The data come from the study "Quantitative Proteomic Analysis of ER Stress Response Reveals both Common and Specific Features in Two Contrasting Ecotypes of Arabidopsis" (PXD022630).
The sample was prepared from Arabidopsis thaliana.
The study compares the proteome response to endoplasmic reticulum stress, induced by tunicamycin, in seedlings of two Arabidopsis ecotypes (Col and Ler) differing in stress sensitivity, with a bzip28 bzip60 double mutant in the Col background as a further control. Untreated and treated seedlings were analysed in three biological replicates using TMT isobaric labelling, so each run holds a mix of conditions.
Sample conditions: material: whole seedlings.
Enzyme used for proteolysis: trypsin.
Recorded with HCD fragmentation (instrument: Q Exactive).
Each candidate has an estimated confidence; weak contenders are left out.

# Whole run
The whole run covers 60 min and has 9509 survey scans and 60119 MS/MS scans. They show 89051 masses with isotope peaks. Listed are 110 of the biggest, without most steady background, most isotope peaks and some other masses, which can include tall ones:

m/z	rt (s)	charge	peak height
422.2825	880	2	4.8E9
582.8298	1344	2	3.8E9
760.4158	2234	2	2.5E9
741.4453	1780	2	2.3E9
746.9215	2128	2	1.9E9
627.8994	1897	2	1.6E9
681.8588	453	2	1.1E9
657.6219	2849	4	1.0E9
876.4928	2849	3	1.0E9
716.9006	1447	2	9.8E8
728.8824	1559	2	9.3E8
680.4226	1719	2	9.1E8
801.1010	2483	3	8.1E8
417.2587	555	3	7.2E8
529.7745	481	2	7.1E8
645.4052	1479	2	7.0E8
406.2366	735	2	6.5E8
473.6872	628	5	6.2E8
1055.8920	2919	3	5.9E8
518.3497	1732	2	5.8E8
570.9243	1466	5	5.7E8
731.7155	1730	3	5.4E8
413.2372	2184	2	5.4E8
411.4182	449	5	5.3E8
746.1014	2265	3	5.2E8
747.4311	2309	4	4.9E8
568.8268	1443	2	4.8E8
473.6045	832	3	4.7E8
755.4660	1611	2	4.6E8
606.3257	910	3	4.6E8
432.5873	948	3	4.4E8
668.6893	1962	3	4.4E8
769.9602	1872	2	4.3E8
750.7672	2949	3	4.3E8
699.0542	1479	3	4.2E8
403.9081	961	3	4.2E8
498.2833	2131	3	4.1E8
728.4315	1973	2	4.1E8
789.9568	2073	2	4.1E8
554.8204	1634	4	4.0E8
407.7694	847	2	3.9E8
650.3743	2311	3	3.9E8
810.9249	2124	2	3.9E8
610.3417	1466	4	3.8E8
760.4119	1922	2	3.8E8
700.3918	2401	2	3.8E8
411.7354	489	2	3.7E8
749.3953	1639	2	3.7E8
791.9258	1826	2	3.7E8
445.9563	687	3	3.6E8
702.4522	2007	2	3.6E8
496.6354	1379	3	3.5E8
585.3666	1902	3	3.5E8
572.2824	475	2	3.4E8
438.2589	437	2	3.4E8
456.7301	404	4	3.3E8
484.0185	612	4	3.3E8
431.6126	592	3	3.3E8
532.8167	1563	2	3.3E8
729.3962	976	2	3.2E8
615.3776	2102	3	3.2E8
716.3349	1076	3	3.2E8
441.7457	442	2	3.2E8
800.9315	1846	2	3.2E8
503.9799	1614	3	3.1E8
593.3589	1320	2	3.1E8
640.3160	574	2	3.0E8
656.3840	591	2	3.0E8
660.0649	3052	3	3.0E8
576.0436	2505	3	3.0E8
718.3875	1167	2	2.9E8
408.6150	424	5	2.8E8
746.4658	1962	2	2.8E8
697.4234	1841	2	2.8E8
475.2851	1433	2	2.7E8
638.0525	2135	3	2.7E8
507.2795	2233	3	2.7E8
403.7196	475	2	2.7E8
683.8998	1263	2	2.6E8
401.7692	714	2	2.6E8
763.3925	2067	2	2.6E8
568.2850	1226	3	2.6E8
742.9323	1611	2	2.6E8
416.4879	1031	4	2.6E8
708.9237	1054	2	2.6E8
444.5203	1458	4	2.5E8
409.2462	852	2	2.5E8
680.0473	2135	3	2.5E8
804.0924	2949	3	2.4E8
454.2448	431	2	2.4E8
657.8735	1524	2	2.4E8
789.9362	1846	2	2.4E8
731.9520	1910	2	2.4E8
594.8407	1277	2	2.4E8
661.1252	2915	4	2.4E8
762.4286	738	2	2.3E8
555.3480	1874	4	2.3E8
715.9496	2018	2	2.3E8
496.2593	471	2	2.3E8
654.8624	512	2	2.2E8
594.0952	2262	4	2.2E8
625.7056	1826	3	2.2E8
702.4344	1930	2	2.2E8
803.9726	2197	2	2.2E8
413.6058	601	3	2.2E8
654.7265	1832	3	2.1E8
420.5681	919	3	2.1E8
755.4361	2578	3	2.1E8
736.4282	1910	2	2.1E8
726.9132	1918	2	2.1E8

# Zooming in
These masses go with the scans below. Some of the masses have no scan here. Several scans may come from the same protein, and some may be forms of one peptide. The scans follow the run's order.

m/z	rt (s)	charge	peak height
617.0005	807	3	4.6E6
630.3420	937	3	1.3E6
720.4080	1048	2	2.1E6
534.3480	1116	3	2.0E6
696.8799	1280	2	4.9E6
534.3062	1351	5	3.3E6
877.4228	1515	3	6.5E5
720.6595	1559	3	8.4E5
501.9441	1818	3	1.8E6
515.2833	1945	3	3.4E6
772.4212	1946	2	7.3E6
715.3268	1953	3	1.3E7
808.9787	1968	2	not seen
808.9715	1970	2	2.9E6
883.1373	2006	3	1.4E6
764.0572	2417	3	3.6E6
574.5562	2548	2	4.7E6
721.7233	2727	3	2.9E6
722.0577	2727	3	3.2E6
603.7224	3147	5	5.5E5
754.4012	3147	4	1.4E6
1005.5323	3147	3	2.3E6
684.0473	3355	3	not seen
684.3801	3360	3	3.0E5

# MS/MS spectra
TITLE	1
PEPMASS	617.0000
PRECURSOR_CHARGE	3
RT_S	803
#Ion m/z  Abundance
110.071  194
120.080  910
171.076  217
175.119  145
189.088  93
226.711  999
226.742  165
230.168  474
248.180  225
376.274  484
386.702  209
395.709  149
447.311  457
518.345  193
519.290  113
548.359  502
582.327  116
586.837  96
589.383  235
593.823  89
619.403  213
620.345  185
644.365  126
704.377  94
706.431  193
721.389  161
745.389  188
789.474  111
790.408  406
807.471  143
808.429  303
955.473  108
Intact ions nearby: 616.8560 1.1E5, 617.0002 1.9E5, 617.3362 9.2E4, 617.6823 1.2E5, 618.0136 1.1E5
Candidate: [TMT6plex]-TSTTTSFSTSATAK[TMT6plex]
Conf.: very high
Alternatives: none found
Fragment ions: 120.080 -> Imm-F; 171.076 -> ST-H2O internal; 189.088 -> ST internal; 230.168 -> intact tag; 376.274 -> y1; 447.311 -> y2; 519.290 -> b3; 548.359 -> y3; 619.403 -> y4; 620.345 -> b4; 706.431 -> y5; 721.389 -> b5; 789.474 -> y6-H2O; 790.408 -> b6-H2O; 807.471 -> y6; 808.429 -> b6; 955.473 -> b7

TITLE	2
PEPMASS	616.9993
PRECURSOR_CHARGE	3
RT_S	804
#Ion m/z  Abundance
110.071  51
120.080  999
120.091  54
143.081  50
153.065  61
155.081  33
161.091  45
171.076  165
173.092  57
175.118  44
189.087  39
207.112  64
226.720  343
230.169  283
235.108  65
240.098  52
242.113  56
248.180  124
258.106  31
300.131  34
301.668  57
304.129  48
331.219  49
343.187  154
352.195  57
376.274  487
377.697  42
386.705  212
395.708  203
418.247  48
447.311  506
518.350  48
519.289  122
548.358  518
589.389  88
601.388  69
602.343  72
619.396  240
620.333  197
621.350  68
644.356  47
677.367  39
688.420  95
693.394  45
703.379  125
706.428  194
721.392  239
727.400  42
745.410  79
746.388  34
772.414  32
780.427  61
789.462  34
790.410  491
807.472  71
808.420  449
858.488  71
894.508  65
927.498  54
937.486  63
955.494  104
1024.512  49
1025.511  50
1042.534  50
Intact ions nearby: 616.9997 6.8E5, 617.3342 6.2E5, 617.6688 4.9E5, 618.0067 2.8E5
Same precursor as scan 1 and at about the same time. The peaks in common include that scan's b6, b7, y1, y2, y3, y4, y5 and y6.
Candidate: [TMT6plex]-TSTTTSFSTSATAK[TMT6plex]
Conf.: very high
Alternatives: none found
Fragment ions: 120.080 -> Imm-F; 155.081 -> AT-H2O internal; 161.091 -> ST-CO internal; 171.076 -> ST-H2O internal; 173.092 -> AT internal; 189.087 -> ST internal; 207.112 -> SF-CO internal; 230.169 -> intact tag; 235.108 -> SF internal; 331.219 -> b1; 376.274 -> y1; 418.247 -> b2; 447.311 -> y2; 519.289 -> b3; 548.358 -> y3; 601.388 -> y4-H2O; 619.396 -> y4; 620.333 -> b4; 688.420 -> y5-H2O; 693.394 -> a5; 703.379 -> b5-H2O; 706.428 -> y5; 721.392 -> b5; 780.427 -> a6; 789.462 -> y6-H2O; 790.410 -> b6-H2O; 807.472 -> y6; 808.420 -> b6; 894.508 -> y7; 927.498 -> a7; 937.486 -> b7-H2O; 955.494 -> b7; 1024.512 -> b8-H2O; 1025.511 -> b8-H2O iso1; 1042.534 -> b8

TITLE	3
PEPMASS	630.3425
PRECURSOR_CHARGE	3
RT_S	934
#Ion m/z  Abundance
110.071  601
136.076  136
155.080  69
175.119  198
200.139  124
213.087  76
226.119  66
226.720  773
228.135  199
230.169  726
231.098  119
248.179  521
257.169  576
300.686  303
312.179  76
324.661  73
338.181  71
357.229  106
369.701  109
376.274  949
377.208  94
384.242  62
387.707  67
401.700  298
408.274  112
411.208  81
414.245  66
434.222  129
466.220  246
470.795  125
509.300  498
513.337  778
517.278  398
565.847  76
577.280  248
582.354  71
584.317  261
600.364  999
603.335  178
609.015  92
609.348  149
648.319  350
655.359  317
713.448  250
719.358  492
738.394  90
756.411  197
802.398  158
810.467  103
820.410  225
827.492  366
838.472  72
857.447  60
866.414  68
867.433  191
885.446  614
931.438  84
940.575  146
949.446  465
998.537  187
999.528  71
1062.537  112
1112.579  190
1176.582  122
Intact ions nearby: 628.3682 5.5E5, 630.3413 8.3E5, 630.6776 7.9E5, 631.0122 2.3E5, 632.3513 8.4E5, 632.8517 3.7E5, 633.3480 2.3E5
Candidate: [TMT6plex]-M[Oxidation]AEAATELNLSHK[TMT6plex]
Conf.: very high
Alternatives: none found
Fragment ions: 110.071 -> Imm-H; 200.139 -> LN-CO internal; 213.087 -> TE-H2O internal; 228.135 -> LN internal; 230.169 -> intact tag; 231.098 -> TE internal; 257.169 -> y2++; 300.686 -> y3++; 338.181 -> LSH internal; 357.229 -> y4++; 376.274 -> y1; 377.208 -> b1; 384.242 -> b2-CH4SO; 414.245 -> y5++; 470.795 -> y6++; 513.337 -> y2; 577.280 -> b3; 582.354 -> y3-H2O; 584.317 -> b4-CH4SO; 600.364 -> y3; 609.015 -> prec-CH4SO+++; 609.348 -> prec-CH4SO+++ iso1; 648.319 -> b4; 655.359 -> b5-CH4SO; 713.448 -> y4; 719.358 -> b5; 756.411 -> b6-CH4SO; 802.398 -> b6-H2O; 810.467 -> y5-NH3; 820.410 -> b6; 827.492 -> y5; 885.446 -> b7-CH4SO; 931.438 -> b7-H2O; 940.575 -> y6; 949.446 -> b7; 998.537 -> b8-CH4SO; 999.528 -> b8-CH4SO iso1; 1062.537 -> b8; 1112.579 -> b9-CH4SO; 1176.582 -> b9

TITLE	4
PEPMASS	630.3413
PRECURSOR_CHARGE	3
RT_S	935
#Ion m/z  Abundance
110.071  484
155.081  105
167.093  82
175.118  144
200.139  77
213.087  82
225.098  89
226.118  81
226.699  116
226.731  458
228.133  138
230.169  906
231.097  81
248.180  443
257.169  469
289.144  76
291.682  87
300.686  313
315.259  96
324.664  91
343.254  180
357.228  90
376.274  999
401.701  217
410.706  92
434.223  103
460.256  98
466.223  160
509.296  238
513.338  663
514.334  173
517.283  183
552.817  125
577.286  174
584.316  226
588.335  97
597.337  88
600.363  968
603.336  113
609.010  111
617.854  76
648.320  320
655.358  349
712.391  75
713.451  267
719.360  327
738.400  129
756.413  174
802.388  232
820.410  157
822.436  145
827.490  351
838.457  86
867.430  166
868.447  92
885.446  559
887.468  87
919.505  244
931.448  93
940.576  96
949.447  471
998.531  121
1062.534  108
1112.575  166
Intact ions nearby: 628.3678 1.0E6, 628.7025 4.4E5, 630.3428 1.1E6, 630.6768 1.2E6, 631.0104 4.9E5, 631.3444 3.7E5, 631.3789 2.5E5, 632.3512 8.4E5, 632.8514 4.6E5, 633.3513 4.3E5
The same precursor as scan 3 and at about the same time. Shared peaks include that scan's y2, y2++, y3, y3++, y4, y4++, y5 and y6.
Candidate: [TMT6plex]-M[Oxidation]AEAATELNLSHK[TMT6plex]
Conf.: very high
Alternatives: none found
Fragment ions: 110.071 -> Imm-H; 200.139 -> LN-CO internal; 213.087 -> TE-H2O internal; 225.098 -> SH internal; 228.133 -> LN internal; 230.169 -> intact tag; 231.097 -> TE internal; 257.169 -> y2++; 291.682 -> y3-H2O++; 300.686 -> y3++; 357.228 -> y4++; 376.274 -> y1; 513.338 -> y2; 514.334 -> y2 iso1; 577.286 -> b3; 584.316 -> b4-CH4SO; 600.363 -> y3; 609.010 -> prec-CH4SO+++; 648.320 -> b4; 655.358 -> b5-CH4SO; 712.391 -> y11-H2O++; 713.451 -> y4; 719.360 -> b5; 756.413 -> b6-CH4SO; 802.388 -> b6-H2O; 820.410 -> b6; 827.490 -> y5; 885.446 -> b7-CH4SO; 931.448 -> b7-H2O; 940.576 -> y6; 949.447 -> b7; 998.531 -> b8-CH4SO; 1062.534 -> b8; 1112.575 -> b9-CH4SO

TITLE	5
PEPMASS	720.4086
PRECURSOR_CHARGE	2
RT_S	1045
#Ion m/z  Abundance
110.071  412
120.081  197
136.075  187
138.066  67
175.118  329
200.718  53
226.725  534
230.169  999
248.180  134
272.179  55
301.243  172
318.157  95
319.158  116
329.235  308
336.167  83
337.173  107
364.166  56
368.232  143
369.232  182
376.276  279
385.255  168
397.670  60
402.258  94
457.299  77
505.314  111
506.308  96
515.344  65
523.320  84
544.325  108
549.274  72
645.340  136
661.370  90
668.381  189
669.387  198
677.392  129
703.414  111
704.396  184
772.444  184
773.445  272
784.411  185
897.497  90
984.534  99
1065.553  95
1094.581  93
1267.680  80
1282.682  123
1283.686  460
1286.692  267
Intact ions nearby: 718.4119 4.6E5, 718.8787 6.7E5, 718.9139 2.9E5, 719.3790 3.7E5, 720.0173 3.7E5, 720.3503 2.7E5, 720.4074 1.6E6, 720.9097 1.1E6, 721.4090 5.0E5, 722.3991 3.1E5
Candidate: [TMT6plex]-VQSIDYEK[TMT6plex]
Conf.: very high
Alternatives: none found
Fragment ions: 136.075 -> Imm-Y; 230.169 -> intact tag; 301.243 -> a1; 329.235 -> b1; 376.276 -> y1; 457.299 -> b2; 505.314 -> y2; 544.325 -> b3; 668.381 -> y3; 772.444 -> b5; 1094.581 -> y7-NH3

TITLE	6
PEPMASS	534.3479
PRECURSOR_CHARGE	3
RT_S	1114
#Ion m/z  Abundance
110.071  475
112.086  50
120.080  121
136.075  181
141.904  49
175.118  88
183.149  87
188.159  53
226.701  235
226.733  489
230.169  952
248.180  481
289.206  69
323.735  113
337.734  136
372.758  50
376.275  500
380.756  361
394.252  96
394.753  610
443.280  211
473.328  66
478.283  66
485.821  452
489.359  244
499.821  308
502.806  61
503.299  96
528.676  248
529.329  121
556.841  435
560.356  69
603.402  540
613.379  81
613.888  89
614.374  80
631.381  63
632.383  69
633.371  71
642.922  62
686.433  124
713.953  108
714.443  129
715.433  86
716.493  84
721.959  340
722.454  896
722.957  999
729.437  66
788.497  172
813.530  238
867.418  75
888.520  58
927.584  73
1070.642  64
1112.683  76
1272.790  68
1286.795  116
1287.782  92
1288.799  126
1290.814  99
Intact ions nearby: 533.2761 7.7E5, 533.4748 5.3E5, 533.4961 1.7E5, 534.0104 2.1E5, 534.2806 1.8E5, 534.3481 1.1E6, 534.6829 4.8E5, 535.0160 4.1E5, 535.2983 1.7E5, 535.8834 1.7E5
Candidate: [TMT6plex]-SK[TMT6plex]NPLNLK[TMT6plex]
Conf.: very high
Alternatives: none found
Fragment ions: 230.169 -> intact tag; 289.206 -> a1; 337.734 -> b2++; 376.275 -> y1; 394.753 -> b3++; 443.280 -> b4++; 489.359 -> y2; 499.821 -> b5++; 528.676 -> prec-NH3+++; 556.841 -> b6++; 603.402 -> y3; 613.379 -> b7++; 613.888 -> b7++ iso1; 642.922 -> y7++; 716.493 -> y4; 788.497 -> b3; 813.530 -> y5; 927.584 -> y6; 1112.683 -> b6

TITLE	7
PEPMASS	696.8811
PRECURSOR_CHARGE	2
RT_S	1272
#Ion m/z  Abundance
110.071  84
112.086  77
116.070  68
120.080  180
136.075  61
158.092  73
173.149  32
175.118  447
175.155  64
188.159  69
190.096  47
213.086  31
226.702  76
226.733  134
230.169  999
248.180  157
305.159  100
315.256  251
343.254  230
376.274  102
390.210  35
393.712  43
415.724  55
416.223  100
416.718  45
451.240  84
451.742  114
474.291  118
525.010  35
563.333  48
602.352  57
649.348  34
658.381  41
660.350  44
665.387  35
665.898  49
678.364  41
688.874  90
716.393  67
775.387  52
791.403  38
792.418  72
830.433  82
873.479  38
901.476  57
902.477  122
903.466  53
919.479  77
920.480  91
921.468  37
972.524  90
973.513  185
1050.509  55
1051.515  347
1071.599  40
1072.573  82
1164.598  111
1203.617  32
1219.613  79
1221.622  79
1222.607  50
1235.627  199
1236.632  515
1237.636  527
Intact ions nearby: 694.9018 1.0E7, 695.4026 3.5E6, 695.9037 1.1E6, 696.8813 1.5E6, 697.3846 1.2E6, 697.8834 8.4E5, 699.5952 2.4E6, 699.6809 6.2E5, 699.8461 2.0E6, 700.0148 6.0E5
Candidate: [TMT6plex]-IMQNNAAVFR
Conf.: very high
Alternatives: none found
Fragment ions: 112.086 -> Imm-R-NH3; 120.080 -> Imm-F; 158.092 -> y1-NH3; 175.118 -> y1; 230.169 -> intact tag; 305.159 -> y2-NH3; 315.256 -> a1; 343.254 -> b1; 451.742 -> y8-NH3++; 474.291 -> b2; 563.333 -> y5; 602.352 -> b3; 660.350 -> y6-NH3; 716.393 -> b4; 791.403 -> y7; 830.433 -> b5; 873.479 -> a6; 901.476 -> b6; 919.479 -> y8; 972.524 -> b7; 1050.509 -> y9; 1071.599 -> b8

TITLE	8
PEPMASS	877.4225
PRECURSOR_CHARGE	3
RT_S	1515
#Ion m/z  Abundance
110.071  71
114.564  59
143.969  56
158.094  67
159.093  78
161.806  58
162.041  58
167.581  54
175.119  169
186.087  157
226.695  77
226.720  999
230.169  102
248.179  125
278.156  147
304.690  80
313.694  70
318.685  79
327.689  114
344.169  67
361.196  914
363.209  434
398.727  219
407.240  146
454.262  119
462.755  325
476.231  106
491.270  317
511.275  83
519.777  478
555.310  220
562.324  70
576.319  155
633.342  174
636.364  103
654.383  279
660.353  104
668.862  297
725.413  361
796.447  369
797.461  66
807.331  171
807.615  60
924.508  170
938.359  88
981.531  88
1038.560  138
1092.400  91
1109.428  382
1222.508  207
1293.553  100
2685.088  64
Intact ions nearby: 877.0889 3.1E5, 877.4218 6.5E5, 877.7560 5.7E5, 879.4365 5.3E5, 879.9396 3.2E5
Candidate: [TMT6plex]-SHTVAAQGGINAALGNMSEDDWR at M+1
Conf.: very high
Alternatives: none found
Fragment ions: 110.071 -> Imm-H; 158.094 -> y1-NH3; 159.093 -> Imm-W; 175.119 -> y1; 186.087 -> QG internal; 230.169 -> intact tag; 278.156 -> b3++; 318.685 -> b4-H2O++; 327.689 -> b4++; 344.169 -> y2-NH3; 361.196 -> y2; 363.209 -> b5++; 398.727 -> b6++; 454.262 -> b2; 462.755 -> b7++; 476.231 -> y3; 491.270 -> b8++; 511.275 -> b9-NH3++; 519.777 -> b9++; 555.310 -> b3; 576.319 -> b10++; 633.342 -> b11++; 636.364 -> b4-H2O; 654.383 -> b4; 660.353 -> b12-NH3++; 668.862 -> b12++; 725.413 -> b5; 796.447 -> b6; 797.461 -> b6 iso1; 807.331 -> y6; 924.508 -> b7; 938.359 -> y7; 981.531 -> b8; 1038.560 -> b9; 1092.400 -> y9-NH3; 1109.428 -> y9; 1222.508 -> y10; 1293.553 -> y11

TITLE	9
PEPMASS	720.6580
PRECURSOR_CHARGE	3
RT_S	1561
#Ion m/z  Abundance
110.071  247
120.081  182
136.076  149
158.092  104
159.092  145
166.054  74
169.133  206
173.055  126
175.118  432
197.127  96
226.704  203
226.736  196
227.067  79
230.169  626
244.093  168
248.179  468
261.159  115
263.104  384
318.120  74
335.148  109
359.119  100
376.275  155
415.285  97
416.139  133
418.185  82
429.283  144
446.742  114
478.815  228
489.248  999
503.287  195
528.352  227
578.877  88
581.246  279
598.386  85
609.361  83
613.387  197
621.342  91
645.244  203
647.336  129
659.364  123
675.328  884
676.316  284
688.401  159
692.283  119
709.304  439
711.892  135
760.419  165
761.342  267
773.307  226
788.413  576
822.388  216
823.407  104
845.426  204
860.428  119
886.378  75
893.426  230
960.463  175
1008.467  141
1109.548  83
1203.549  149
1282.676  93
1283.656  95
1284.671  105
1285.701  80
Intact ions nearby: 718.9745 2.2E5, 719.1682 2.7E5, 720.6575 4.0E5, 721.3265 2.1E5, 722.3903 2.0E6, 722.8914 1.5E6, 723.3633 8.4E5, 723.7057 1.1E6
Candidate: [TMT6plex]-GSDWLGDQDAIQYM[Oxidation]C[Carbamidomethyl]R
Conf.: very high
Alternatives: none found
Fragment ions: 136.076 -> Imm-Y; 158.092 -> y1-NH3; 159.092 -> Imm-W; 175.118 -> y1; 230.169 -> intact tag; 318.120 -> y2-NH3; 335.148 -> y2; 359.119 -> DQD internal; 416.139 -> GDQD internal; 418.185 -> y3-CH4SO; 489.248 -> b3; 581.246 -> y4-CH4SO; 645.244 -> y4; 647.336 -> a4; 675.328 -> b4; 709.304 -> y5-CH4SO; 760.419 -> a5; 773.307 -> y5; 788.413 -> b5; 822.388 -> y6-CH4SO; 845.426 -> b6; 886.378 -> y6; 893.426 -> y7-CH4SO; 960.463 -> b7; 1203.549 -> b9

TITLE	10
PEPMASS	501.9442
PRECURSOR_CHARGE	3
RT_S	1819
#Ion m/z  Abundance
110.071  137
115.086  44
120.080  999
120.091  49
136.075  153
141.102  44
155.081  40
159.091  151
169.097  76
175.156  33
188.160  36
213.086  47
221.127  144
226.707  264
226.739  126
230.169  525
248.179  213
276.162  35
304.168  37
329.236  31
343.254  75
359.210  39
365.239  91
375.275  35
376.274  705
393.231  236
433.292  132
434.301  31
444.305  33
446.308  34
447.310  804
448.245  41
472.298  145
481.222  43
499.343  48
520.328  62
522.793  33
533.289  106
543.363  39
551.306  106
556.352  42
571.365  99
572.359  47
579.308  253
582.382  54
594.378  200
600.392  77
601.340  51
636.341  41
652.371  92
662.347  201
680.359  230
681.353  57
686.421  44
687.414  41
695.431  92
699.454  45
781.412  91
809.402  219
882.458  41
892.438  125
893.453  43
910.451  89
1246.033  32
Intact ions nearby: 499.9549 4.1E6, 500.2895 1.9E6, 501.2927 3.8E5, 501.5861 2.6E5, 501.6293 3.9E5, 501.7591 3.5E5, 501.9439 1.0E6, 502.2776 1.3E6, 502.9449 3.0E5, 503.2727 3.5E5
Candidate: [TMT6plex]-YWTETFAK[TMT6plex]
Conf.: very high
Alternatives: none found
Fragment ions: 120.080 -> Imm-F; 136.075 -> Imm-Y; 159.091 -> Imm-W; 230.169 -> intact tag; 365.239 -> a1; 376.274 -> y1; 393.231 -> b1; 447.310 -> y2; 551.306 -> a2; 579.308 -> b2; 594.378 -> y3; 652.371 -> a3; 662.347 -> b3-H2O; 680.359 -> b3; 681.353 -> b3 iso1; 695.431 -> y4; 781.412 -> a4; 809.402 -> b4; 882.458 -> a5; 892.438 -> b5-H2O; 893.453 -> b5-H2O iso1; 910.451 -> b5

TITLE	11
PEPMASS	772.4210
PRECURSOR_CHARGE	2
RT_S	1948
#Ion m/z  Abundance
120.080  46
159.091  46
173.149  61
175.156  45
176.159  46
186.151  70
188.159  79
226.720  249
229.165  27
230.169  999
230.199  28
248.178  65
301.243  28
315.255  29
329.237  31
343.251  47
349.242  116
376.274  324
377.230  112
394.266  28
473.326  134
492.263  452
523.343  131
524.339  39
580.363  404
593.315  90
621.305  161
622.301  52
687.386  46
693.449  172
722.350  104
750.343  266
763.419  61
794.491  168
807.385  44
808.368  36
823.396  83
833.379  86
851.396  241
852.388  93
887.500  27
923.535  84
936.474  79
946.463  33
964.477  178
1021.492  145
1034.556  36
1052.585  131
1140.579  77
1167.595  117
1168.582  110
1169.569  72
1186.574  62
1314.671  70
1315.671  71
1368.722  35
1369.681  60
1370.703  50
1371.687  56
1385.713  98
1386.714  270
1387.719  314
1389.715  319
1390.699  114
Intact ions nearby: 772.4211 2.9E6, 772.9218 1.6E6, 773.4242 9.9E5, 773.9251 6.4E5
Candidate: [TMT6plex]-FDEETLGFK[TMT6plex]
Conf.: very high
Alternatives: none found
Fragment ions: 120.080 -> Imm-F; 230.169 -> intact tag; 349.242 -> a1; 376.274 -> y1; 377.230 -> b1; 492.263 -> b2; 523.343 -> y2; 524.339 -> y2 iso1; 580.363 -> y3; 593.315 -> a3; 621.305 -> b3; 622.301 -> b3 iso1; 693.449 -> y4; 722.350 -> a4; 750.343 -> b4; 763.419 -> prec-H2O++; 794.491 -> y5; 823.396 -> a5; 833.379 -> b5-H2O; 851.396 -> b5; 852.388 -> b5 iso1; 923.535 -> y6; 936.474 -> a6; 946.463 -> b6-H2O; 964.477 -> b6; 1021.492 -> b7; 1034.556 -> y7-H2O; 1052.585 -> y7; 1140.579 -> a8; 1167.595 -> y8; 1168.582 -> b8; 1169.569 -> b8 iso1

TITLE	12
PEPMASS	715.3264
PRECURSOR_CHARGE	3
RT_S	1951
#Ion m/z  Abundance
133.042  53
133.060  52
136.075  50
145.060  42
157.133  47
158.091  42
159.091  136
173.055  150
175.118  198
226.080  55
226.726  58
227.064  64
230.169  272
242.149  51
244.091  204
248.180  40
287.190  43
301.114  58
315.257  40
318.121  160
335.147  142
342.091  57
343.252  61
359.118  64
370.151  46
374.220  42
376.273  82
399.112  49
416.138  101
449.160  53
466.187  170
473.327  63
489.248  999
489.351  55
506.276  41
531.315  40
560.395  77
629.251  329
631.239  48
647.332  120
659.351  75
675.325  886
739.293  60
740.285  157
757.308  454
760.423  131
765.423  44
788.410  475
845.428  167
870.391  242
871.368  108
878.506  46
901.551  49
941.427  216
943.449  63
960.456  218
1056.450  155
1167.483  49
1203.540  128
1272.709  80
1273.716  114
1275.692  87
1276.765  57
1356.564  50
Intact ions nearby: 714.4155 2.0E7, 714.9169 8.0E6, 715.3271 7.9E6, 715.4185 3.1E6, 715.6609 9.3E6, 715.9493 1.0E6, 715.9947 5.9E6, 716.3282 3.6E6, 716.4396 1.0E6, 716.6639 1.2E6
Against scan 9, this peptide measures about 15.99 Da lighter. Shared peaks include that scan's b3, b4, b5, b6, b7, b9, y1 and y2. Moved by the same mass: scan 9's y4 to 629.251, y5 to 757.308, y6 to 870.391.
Candidate: [TMT6plex]-GSDWLGDQDAIQYMC[Carbamidomethyl]R
Conf.: very high
Alternatives: none found
Fragment ions: 133.042 -> Imm-C(cam); 136.075 -> Imm-Y; 145.060 -> GD-CO internal; 158.091 -> y1-NH3; 159.091 -> Imm-W; 173.055 -> GD internal; 175.118 -> y1; 230.169 -> intact tag; 242.149 -> IQ internal; 244.091 -> DQ internal; 287.190 -> b1; 301.114 -> GDQ internal; 318.121 -> y2-NH3; 335.147 -> y2; 359.118 -> DQD internal; 374.220 -> b2; 416.138 -> GDQD internal; 449.160 -> y3-NH3; 466.187 -> y3; 489.248 -> b3; 629.251 -> y4; 647.332 -> a4; 675.325 -> b4; 740.285 -> y5-NH3; 757.308 -> y5; 760.423 -> a5; 788.410 -> b5; 845.428 -> b6; 870.391 -> y6; 941.427 -> y7; 960.456 -> b7; 1056.450 -> y8; 1167.483 -> y9-NH3; 1203.540 -> b9; 1356.564 -> y11

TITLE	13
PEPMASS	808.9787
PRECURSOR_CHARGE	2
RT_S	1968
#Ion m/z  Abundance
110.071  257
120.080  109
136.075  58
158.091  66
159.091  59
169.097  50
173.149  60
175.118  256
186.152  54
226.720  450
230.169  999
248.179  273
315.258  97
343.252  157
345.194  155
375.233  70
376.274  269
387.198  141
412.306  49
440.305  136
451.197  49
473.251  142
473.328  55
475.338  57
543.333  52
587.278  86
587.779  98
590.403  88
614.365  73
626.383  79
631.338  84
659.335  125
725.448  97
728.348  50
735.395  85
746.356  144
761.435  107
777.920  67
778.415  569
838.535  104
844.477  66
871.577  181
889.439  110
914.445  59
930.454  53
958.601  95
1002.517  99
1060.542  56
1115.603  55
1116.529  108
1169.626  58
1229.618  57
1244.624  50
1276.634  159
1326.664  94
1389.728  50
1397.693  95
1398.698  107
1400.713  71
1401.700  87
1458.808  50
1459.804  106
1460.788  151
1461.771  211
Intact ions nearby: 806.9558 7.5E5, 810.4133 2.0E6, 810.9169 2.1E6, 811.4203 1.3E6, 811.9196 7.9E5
Candidate: [TMT6plex]-DQWSPALTLK[TMT6plex]
Conf.: high
Alternatives: none found
Fragment ions: 159.091 -> Imm-W; 230.169 -> intact tag; 345.194 -> b1; 376.274 -> y1; 473.251 -> b2; 590.403 -> y3; 631.338 -> a3; 659.335 -> b3; 728.348 -> b4-H2O; 746.356 -> b4; 871.577 -> y6; 914.445 -> b6; 958.601 -> y7

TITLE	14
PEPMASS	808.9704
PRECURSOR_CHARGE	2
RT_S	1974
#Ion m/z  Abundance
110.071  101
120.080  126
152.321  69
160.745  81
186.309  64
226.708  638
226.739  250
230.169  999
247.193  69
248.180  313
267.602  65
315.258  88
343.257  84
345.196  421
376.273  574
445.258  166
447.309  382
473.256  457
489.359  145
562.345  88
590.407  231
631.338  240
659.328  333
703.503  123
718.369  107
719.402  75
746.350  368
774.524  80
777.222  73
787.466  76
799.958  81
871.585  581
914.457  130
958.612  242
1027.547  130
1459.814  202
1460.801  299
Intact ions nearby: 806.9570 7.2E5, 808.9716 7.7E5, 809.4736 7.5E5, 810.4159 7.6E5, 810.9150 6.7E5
Same precursor as scan 13 and at about the same time. The peaks in common include that scan's b2, b3, b4, b6, y1, y3, y6 and y7.
Candidate: [TMT6plex]-DQWSPALTLK[TMT6plex]
Conf.: very high
Alternatives: none found
Fragment ions: 230.169 -> intact tag; 345.196 -> b1; 376.273 -> y1; 445.258 -> a2; 473.256 -> b2; 489.359 -> y2; 590.407 -> y3; 631.338 -> a3; 659.328 -> b3; 703.503 -> y4; 718.369 -> a4; 746.350 -> b4; 774.524 -> y5; 799.958 -> prec-H2O++; 871.585 -> y6; 914.457 -> b6; 958.612 -> y7; 1027.547 -> b7

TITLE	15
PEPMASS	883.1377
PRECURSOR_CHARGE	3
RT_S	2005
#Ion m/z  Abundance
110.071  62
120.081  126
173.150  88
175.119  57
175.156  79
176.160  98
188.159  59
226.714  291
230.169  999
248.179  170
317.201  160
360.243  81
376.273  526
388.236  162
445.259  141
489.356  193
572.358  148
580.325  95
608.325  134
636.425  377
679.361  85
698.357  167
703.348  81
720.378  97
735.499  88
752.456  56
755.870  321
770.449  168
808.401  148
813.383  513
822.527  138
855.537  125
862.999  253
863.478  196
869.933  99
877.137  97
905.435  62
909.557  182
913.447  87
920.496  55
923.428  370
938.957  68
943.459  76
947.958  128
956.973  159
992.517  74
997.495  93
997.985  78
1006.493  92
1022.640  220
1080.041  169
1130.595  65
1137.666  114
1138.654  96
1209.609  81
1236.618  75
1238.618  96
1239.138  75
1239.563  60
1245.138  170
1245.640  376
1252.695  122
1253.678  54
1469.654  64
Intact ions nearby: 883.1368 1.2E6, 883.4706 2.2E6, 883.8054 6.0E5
Candidate: [TMT6plex]-SAGYAEDK[TMT6plex]DDDLSSVFLK[TMT6plex]
Conf.: very high
Alternatives: none found
Fragment ions: 120.081 -> Imm-F; 230.169 -> intact tag; 317.201 -> b1; 360.243 -> a2; 376.273 -> y1; 388.236 -> b2; 445.259 -> b3; 489.356 -> y2; 580.325 -> a4; 608.325 -> b4; 636.425 -> y3; 679.361 -> b5; 698.357 -> b9++; 703.348 -> DK[TMT6plex]DD internal; 735.499 -> y4; 755.870 -> b10++; 808.401 -> b6; 813.383 -> b11++; 822.527 -> y5; 862.999 -> y11++; 869.933 -> b12++; 877.137 -> prec-H2O+++; 909.557 -> y6; 913.447 -> b13++; 920.496 -> y12++; 923.428 -> b7; 947.958 -> b14-H2O++; 956.973 -> b14++; 997.495 -> b15-H2O++; 997.985 -> b15-NH3++; 1006.493 -> b15++; 1022.640 -> y7; 1080.041 -> b16++; 1130.595 -> y16++; 1137.666 -> y8; 1138.654 -> y8 iso1; 1252.695 -> y9; 1253.678 -> y9 iso1

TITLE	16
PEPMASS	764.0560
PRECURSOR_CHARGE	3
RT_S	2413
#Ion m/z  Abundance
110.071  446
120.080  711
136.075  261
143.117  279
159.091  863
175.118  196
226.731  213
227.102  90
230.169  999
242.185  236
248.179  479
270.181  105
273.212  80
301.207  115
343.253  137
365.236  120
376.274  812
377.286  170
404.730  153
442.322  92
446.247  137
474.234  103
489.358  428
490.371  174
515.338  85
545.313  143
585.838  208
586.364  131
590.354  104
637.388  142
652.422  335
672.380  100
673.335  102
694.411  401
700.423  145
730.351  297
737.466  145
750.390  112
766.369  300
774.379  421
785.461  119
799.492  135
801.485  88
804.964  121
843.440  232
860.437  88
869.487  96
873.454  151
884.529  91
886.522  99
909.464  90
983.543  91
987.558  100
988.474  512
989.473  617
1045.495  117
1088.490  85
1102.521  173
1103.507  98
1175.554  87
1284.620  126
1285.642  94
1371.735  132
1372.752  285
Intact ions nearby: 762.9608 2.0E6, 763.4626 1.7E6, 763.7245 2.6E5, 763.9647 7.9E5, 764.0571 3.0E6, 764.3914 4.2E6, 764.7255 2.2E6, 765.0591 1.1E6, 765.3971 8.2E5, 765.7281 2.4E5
Candidate: [TMT6plex]-SEVNDVDWESTFYLK[TMT6plex]
Conf.: very high
Alternatives: none found
Fragment ions: 120.080 -> Imm-F; 136.075 -> Imm-Y; 159.091 -> Imm-W; 230.169 -> intact tag; 376.274 -> y1; 446.247 -> b2; 489.358 -> y2; 545.313 -> b3; 652.422 -> y3; 750.390 -> y10-NH3++; 774.379 -> b5; 799.492 -> y4; 873.454 -> b6; 987.558 -> y6; 988.474 -> b7; 989.473 -> b7 iso1

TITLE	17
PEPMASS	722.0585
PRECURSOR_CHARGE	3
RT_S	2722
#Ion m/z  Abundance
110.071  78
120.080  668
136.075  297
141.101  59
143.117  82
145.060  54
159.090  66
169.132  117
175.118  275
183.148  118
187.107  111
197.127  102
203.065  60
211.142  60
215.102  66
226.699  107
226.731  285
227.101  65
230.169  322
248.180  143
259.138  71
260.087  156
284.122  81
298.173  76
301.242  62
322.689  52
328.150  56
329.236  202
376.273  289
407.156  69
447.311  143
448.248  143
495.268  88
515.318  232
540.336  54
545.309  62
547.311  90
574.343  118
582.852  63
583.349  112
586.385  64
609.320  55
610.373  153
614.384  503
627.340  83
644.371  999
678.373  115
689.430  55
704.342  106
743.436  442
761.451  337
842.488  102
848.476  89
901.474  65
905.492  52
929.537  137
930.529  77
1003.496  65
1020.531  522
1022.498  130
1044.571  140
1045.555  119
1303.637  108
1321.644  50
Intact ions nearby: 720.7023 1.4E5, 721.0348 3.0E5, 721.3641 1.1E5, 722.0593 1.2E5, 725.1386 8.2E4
Candidate: [TMT6plex]-VWVFSGDVDSVVPVTATR at M+1
Conf.: very high
Alternatives: none found
Fragment ions: 120.080 -> Imm-F; 145.060 -> SG internal; 159.090 -> Imm-W; 169.132 -> VP-CO internal; 175.118 -> y1; 187.107 -> SV internal; 197.127 -> VP internal; 203.065 -> DS internal; 215.102 -> DV internal; 230.169 -> intact tag; 259.138 -> y2-NH3; 260.087 -> SGD internal; 298.173 -> PVT internal; 301.242 -> a1; 322.689 -> y6++; 329.236 -> b1; 407.156 -> FSGD internal; 448.248 -> y4; 515.318 -> b2; 547.311 -> y5; 586.385 -> a3; 614.384 -> b3; 627.340 -> y6-NH3; 644.371 -> y6; 743.436 -> y7; 761.451 -> b4; 848.476 -> b5; 905.492 -> b6; 929.537 -> y9; 930.529 -> y9 iso1; 1020.531 -> b7; 1044.571 -> y10; 1303.637 -> b10-H2O; 1321.644 -> b10

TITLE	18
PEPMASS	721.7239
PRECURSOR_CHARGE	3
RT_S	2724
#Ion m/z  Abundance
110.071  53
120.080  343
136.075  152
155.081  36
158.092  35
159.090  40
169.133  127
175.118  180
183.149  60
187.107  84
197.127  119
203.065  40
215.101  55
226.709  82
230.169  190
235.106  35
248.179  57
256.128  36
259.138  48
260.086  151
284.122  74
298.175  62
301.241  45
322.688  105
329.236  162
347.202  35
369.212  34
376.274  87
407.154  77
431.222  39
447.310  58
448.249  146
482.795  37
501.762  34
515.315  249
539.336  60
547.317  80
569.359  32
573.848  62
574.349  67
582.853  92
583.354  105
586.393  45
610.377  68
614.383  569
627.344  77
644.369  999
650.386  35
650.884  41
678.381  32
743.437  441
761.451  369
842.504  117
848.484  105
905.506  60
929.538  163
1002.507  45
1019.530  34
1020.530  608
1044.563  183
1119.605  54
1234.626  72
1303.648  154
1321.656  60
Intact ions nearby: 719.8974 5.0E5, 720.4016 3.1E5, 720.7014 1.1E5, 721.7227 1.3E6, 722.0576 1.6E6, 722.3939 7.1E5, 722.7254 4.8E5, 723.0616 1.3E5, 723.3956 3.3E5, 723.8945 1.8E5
Candidate: [TMT6plex]-VWVFSGDVDSVVPVTATR
Conf.: very high
Alternatives: none found
Fragment ions: 120.080 -> Imm-F; 158.092 -> y1-NH3; 159.090 -> Imm-W; 169.133 -> VP-CO internal; 175.118 -> y1; 187.107 -> SV internal; 197.127 -> VP internal; 203.065 -> DS internal; 215.101 -> DV internal; 230.169 -> intact tag; 235.106 -> FS internal; 259.138 -> y2-NH3; 260.086 -> SGD internal; 298.175 -> PVT internal; 301.241 -> a1; 322.688 -> y6++; 329.236 -> b1; 347.202 -> y3; 369.212 -> PVTA internal; 407.154 -> FSGD internal; 431.222 -> y4-NH3; 448.249 -> y4; 515.315 -> b2; 547.317 -> y5; 586.393 -> a3; 614.383 -> b3; 627.344 -> y6-NH3; 644.369 -> y6; 743.437 -> y7; 761.451 -> b4; 842.504 -> y8; 848.484 -> b5; 905.506 -> b6; 929.538 -> y9; 1020.530 -> b7; 1044.563 -> y10; 1119.605 -> b8; 1234.626 -> b9; 1303.648 -> b10-H2O; 1321.656 -> b10

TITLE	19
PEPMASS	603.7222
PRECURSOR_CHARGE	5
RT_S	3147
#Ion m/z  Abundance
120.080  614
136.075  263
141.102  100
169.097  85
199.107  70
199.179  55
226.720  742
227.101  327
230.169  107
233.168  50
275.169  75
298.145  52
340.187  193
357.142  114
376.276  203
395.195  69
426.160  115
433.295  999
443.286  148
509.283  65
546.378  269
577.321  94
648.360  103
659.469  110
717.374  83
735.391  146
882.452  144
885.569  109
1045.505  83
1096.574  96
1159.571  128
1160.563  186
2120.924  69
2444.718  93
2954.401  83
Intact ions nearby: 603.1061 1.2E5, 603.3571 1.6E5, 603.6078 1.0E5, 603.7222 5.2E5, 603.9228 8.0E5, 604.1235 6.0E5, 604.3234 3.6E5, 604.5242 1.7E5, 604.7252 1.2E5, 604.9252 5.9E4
Candidate: [TMT6plex]-M[Oxidation]SIASFYNPGSDSVIFPAPELIGK[TMT6plex]
Conf.: high
Alternatives: none found
Fragment ions: 120.080 -> Imm-F; 136.075 -> Imm-Y; 141.102 -> PA-CO internal; 169.097 -> PA internal; 199.107 -> PE-CO internal; 227.101 -> PE internal; 230.169 -> intact tag; 298.145 -> APE internal; 340.187 -> PEL internal; 357.142 -> PGSD internal; 376.276 -> y1; 395.195 -> PAPE internal; 433.295 -> y2; 443.286 -> y6++; 546.378 -> y3; 577.321 -> b3; 648.360 -> b4; 659.469 -> y4; 717.374 -> b5-H2O; 735.391 -> b5; 882.452 -> b6; 885.569 -> y6; 1045.505 -> b7; 1159.571 -> b8

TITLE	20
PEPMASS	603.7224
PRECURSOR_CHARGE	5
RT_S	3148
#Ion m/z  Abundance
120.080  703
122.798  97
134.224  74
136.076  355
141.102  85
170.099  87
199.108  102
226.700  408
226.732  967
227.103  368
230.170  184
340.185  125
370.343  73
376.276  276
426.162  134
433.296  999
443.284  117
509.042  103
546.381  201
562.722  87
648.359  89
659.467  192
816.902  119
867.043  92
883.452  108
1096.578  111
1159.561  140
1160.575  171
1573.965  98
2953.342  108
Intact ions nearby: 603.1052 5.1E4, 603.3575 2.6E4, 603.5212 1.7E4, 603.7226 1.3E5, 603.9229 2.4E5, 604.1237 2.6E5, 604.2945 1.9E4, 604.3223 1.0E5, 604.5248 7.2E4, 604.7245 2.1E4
The same precursor as scan 19 and at about the same time. Shared peaks include that scan's b4, b8, y1, y2, y3, y4 and y6++.
Candidate: [TMT6plex]-M[Oxidation]SIASFYNPGSDSVIFPAPELIGK[TMT6plex]
Conf.: high
Alternatives: none found
Fragment ions: 120.080 -> Imm-F; 136.076 -> Imm-Y; 199.108 -> PE-CO internal; 227.103 -> PE internal; 230.170 -> intact tag; 340.185 -> PEL internal; 376.276 -> y1; 433.296 -> y2; 443.284 -> y6++; 546.381 -> y3; 648.359 -> b4; 659.467 -> y4; 1159.561 -> b8; 1160.575 -> b8 iso1

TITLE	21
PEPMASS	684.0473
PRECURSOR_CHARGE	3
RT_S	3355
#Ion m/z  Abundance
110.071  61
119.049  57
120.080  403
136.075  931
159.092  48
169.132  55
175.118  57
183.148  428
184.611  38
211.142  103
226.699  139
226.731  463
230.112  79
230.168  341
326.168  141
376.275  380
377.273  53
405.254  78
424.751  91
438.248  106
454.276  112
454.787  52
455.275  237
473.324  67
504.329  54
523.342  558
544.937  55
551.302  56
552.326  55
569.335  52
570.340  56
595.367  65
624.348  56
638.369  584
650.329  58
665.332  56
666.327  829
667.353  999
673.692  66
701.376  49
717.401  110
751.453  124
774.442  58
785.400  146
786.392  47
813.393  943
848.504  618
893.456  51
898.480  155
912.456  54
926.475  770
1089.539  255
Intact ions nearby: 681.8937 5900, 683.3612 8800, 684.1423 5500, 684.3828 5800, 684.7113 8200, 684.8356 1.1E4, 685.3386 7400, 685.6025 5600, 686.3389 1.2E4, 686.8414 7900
Candidate: [TMT6plex]-GTYDFLYLPIDFK[TMT6plex]
Conf.: very high
Alternatives: none found
Fragment ions: 120.080 -> Imm-F; 136.075 -> Imm-Y; 183.148 -> LP-CO internal; 211.142 -> LP internal; 230.168 -> intact tag; 326.168 -> PID internal; 376.275 -> y1; 377.273 -> y1 iso1; 424.751 -> y5++; 523.342 -> y2; 551.302 -> b3; 638.369 -> y3; 666.327 -> b4; 751.453 -> y4; 785.400 -> a5; 786.392 -> a5 iso1; 813.393 -> b5; 848.504 -> y5; 898.480 -> a6; 926.475 -> b6; 1089.539 -> b7

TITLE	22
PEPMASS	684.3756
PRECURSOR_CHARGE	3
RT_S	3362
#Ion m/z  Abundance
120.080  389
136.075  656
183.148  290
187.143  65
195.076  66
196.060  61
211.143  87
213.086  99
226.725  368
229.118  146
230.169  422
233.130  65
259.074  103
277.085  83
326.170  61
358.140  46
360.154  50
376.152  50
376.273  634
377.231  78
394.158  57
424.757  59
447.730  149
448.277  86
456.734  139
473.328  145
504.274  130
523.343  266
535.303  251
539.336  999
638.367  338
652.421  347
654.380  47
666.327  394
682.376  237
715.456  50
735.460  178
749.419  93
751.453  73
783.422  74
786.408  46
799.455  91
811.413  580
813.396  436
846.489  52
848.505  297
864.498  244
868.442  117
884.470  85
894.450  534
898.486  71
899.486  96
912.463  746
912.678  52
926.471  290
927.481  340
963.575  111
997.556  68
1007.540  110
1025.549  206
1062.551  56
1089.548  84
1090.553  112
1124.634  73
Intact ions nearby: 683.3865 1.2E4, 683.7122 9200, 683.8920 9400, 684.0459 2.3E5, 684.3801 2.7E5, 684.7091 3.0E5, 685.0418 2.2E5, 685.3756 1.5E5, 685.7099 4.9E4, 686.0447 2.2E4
Candidate: [TMT6plex]-GTYDFLYLPIDFK[TMT6plex] at M+1
Conf.: high
Alternatives: none found
Fragment ions: 120.080 -> Imm-F; 136.075 -> Imm-Y; 230.169 -> intact tag; 326.170 -> PID internal; 376.273 -> y1; 424.757 -> y5++; 523.343 -> y2; 638.367 -> y3; 666.327 -> b4; 751.453 -> y4; 813.396 -> b5; 848.505 -> y5; 898.486 -> a6; 899.486 -> a6 iso1; 926.471 -> b6; 927.481 -> b6 iso1; 1089.548 -> b7; 1090.553 -> b7 iso1

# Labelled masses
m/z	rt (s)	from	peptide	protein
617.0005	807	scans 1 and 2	[TMT6plex]-TSTTTSFSTSATAK[TMT6plex]	FDH
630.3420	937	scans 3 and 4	[TMT6plex]-M[Oxidation]AEAATELNLSHK[TMT6plex]	UAH
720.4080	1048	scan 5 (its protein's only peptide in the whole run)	[TMT6plex]-VQSIDYEK[TMT6plex]	non-specific serine/threonine protein kinase (A0A178V7Z4) (rests on one peptide)
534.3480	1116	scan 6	[TMT6plex]-SK[TMT6plex]NPLNLK[TMT6plex]	SCPL25
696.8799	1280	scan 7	[TMT6plex]-IMQNNAAVFR	SDH1-1
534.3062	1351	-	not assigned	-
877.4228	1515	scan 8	[TMT6plex]-SHTVAAQGGINAALGNMSEDDWR at M+1	SDH1-1
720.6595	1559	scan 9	[TMT6plex]-GSDWLGDQDAIQYM[Oxidation]C[Carbamidomethyl]R	SDH1-1 (or a close relative)
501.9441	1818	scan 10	[TMT6plex]-YWTETFAK[TMT6plex]	UBC27
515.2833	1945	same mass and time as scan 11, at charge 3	[TMT6plex]-FDEETLGFK[TMT6plex]	FDH
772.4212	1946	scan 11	[TMT6plex]-FDEETLGFK[TMT6plex]	FDH
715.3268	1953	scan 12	[TMT6plex]-GSDWLGDQDAIQYMC[Carbamidomethyl]R	SDH1-1 (or a close relative)
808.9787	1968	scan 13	[TMT6plex]-DQWSPALTLK[TMT6plex]	UBC27
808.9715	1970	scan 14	[TMT6plex]-DQWSPALTLK[TMT6plex]	UBC27
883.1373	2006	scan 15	[TMT6plex]-SAGYAEDK[TMT6plex]DDDLSSVFLK[TMT6plex]	UAH
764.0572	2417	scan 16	[TMT6plex]-SEVNDVDWESTFYLK[TMT6plex]	ACO4
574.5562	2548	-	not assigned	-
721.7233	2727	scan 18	[TMT6plex]-VWVFSGDVDSVVPVTATR	SCPL25
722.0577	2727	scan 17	[TMT6plex]-VWVFSGDVDSVVPVTATR at M+1	SCPL25
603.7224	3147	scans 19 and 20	[TMT6plex]-M[Oxidation]SIASFYNPGSDSVIFPAPELIGK[TMT6plex]	ACO4
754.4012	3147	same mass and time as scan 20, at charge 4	[TMT6plex]-M[Oxidation]SIASFYNPGSDSVIFPAPELIGK[TMT6plex]	ACO4
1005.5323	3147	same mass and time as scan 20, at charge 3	[TMT6plex]-M[Oxidation]SIASFYNPGSDSVIFPAPELIGK[TMT6plex]	ACO4
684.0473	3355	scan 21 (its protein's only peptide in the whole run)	[TMT6plex]-GTYDFLYLPIDFK[TMT6plex]	ML1 (or a close relative) (rests on one peptide)
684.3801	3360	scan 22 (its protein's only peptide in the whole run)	[TMT6plex]-GTYDFLYLPIDFK[TMT6plex] at M+1	ML1 (or a close relative) (rests on one peptide)

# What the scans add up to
- Scans 1, 2 and 11: 2 peptides of 3-ketoacyl-CoA synthase 10 (FDH, Q570B4). These scans cover residues 152-160 and 408-421 of its 550 residues.
- Scans 3, 4 and 15: 2 peptides of Ureidoglycolate hydrolase (UAH, Q8VXY9). These scans cover residues 226-243 and 404-416 of its 476 residues.
- Scans 6, 17 and 18: 2 peptides of Serine carboxypeptidase-like 25 (SCPL25, Q8L9Y0). These scans cover residues 205-212 and 387-404 of its 473 residues.
- Scans 7, 8, 9 and 12: 3 peptides of Succinate dehydrogenase [ubiquinone] flavoprotein subunit 1, mitochondrial (SDH1-1, O82663). These scans cover residues 86-108, 117-132 and 508-517 of its 634 residues. 1 of the peptides could also come from a close relative.
- Scans 10, 13 and 14: 2 peptides of Ubiquitin-conjugating enzyme E2 27 (UBC27, Q9FI61). These scans cover residues 94-103 and 143-150 of its 192 residues.
- Scans 16, 19 and 20: 2 peptides of 1-aminocyclopropane-1-carboxylate oxidase 4 (ACO4, Q06588). These scans cover residues 79-93 and 246-269 of its 323 residues.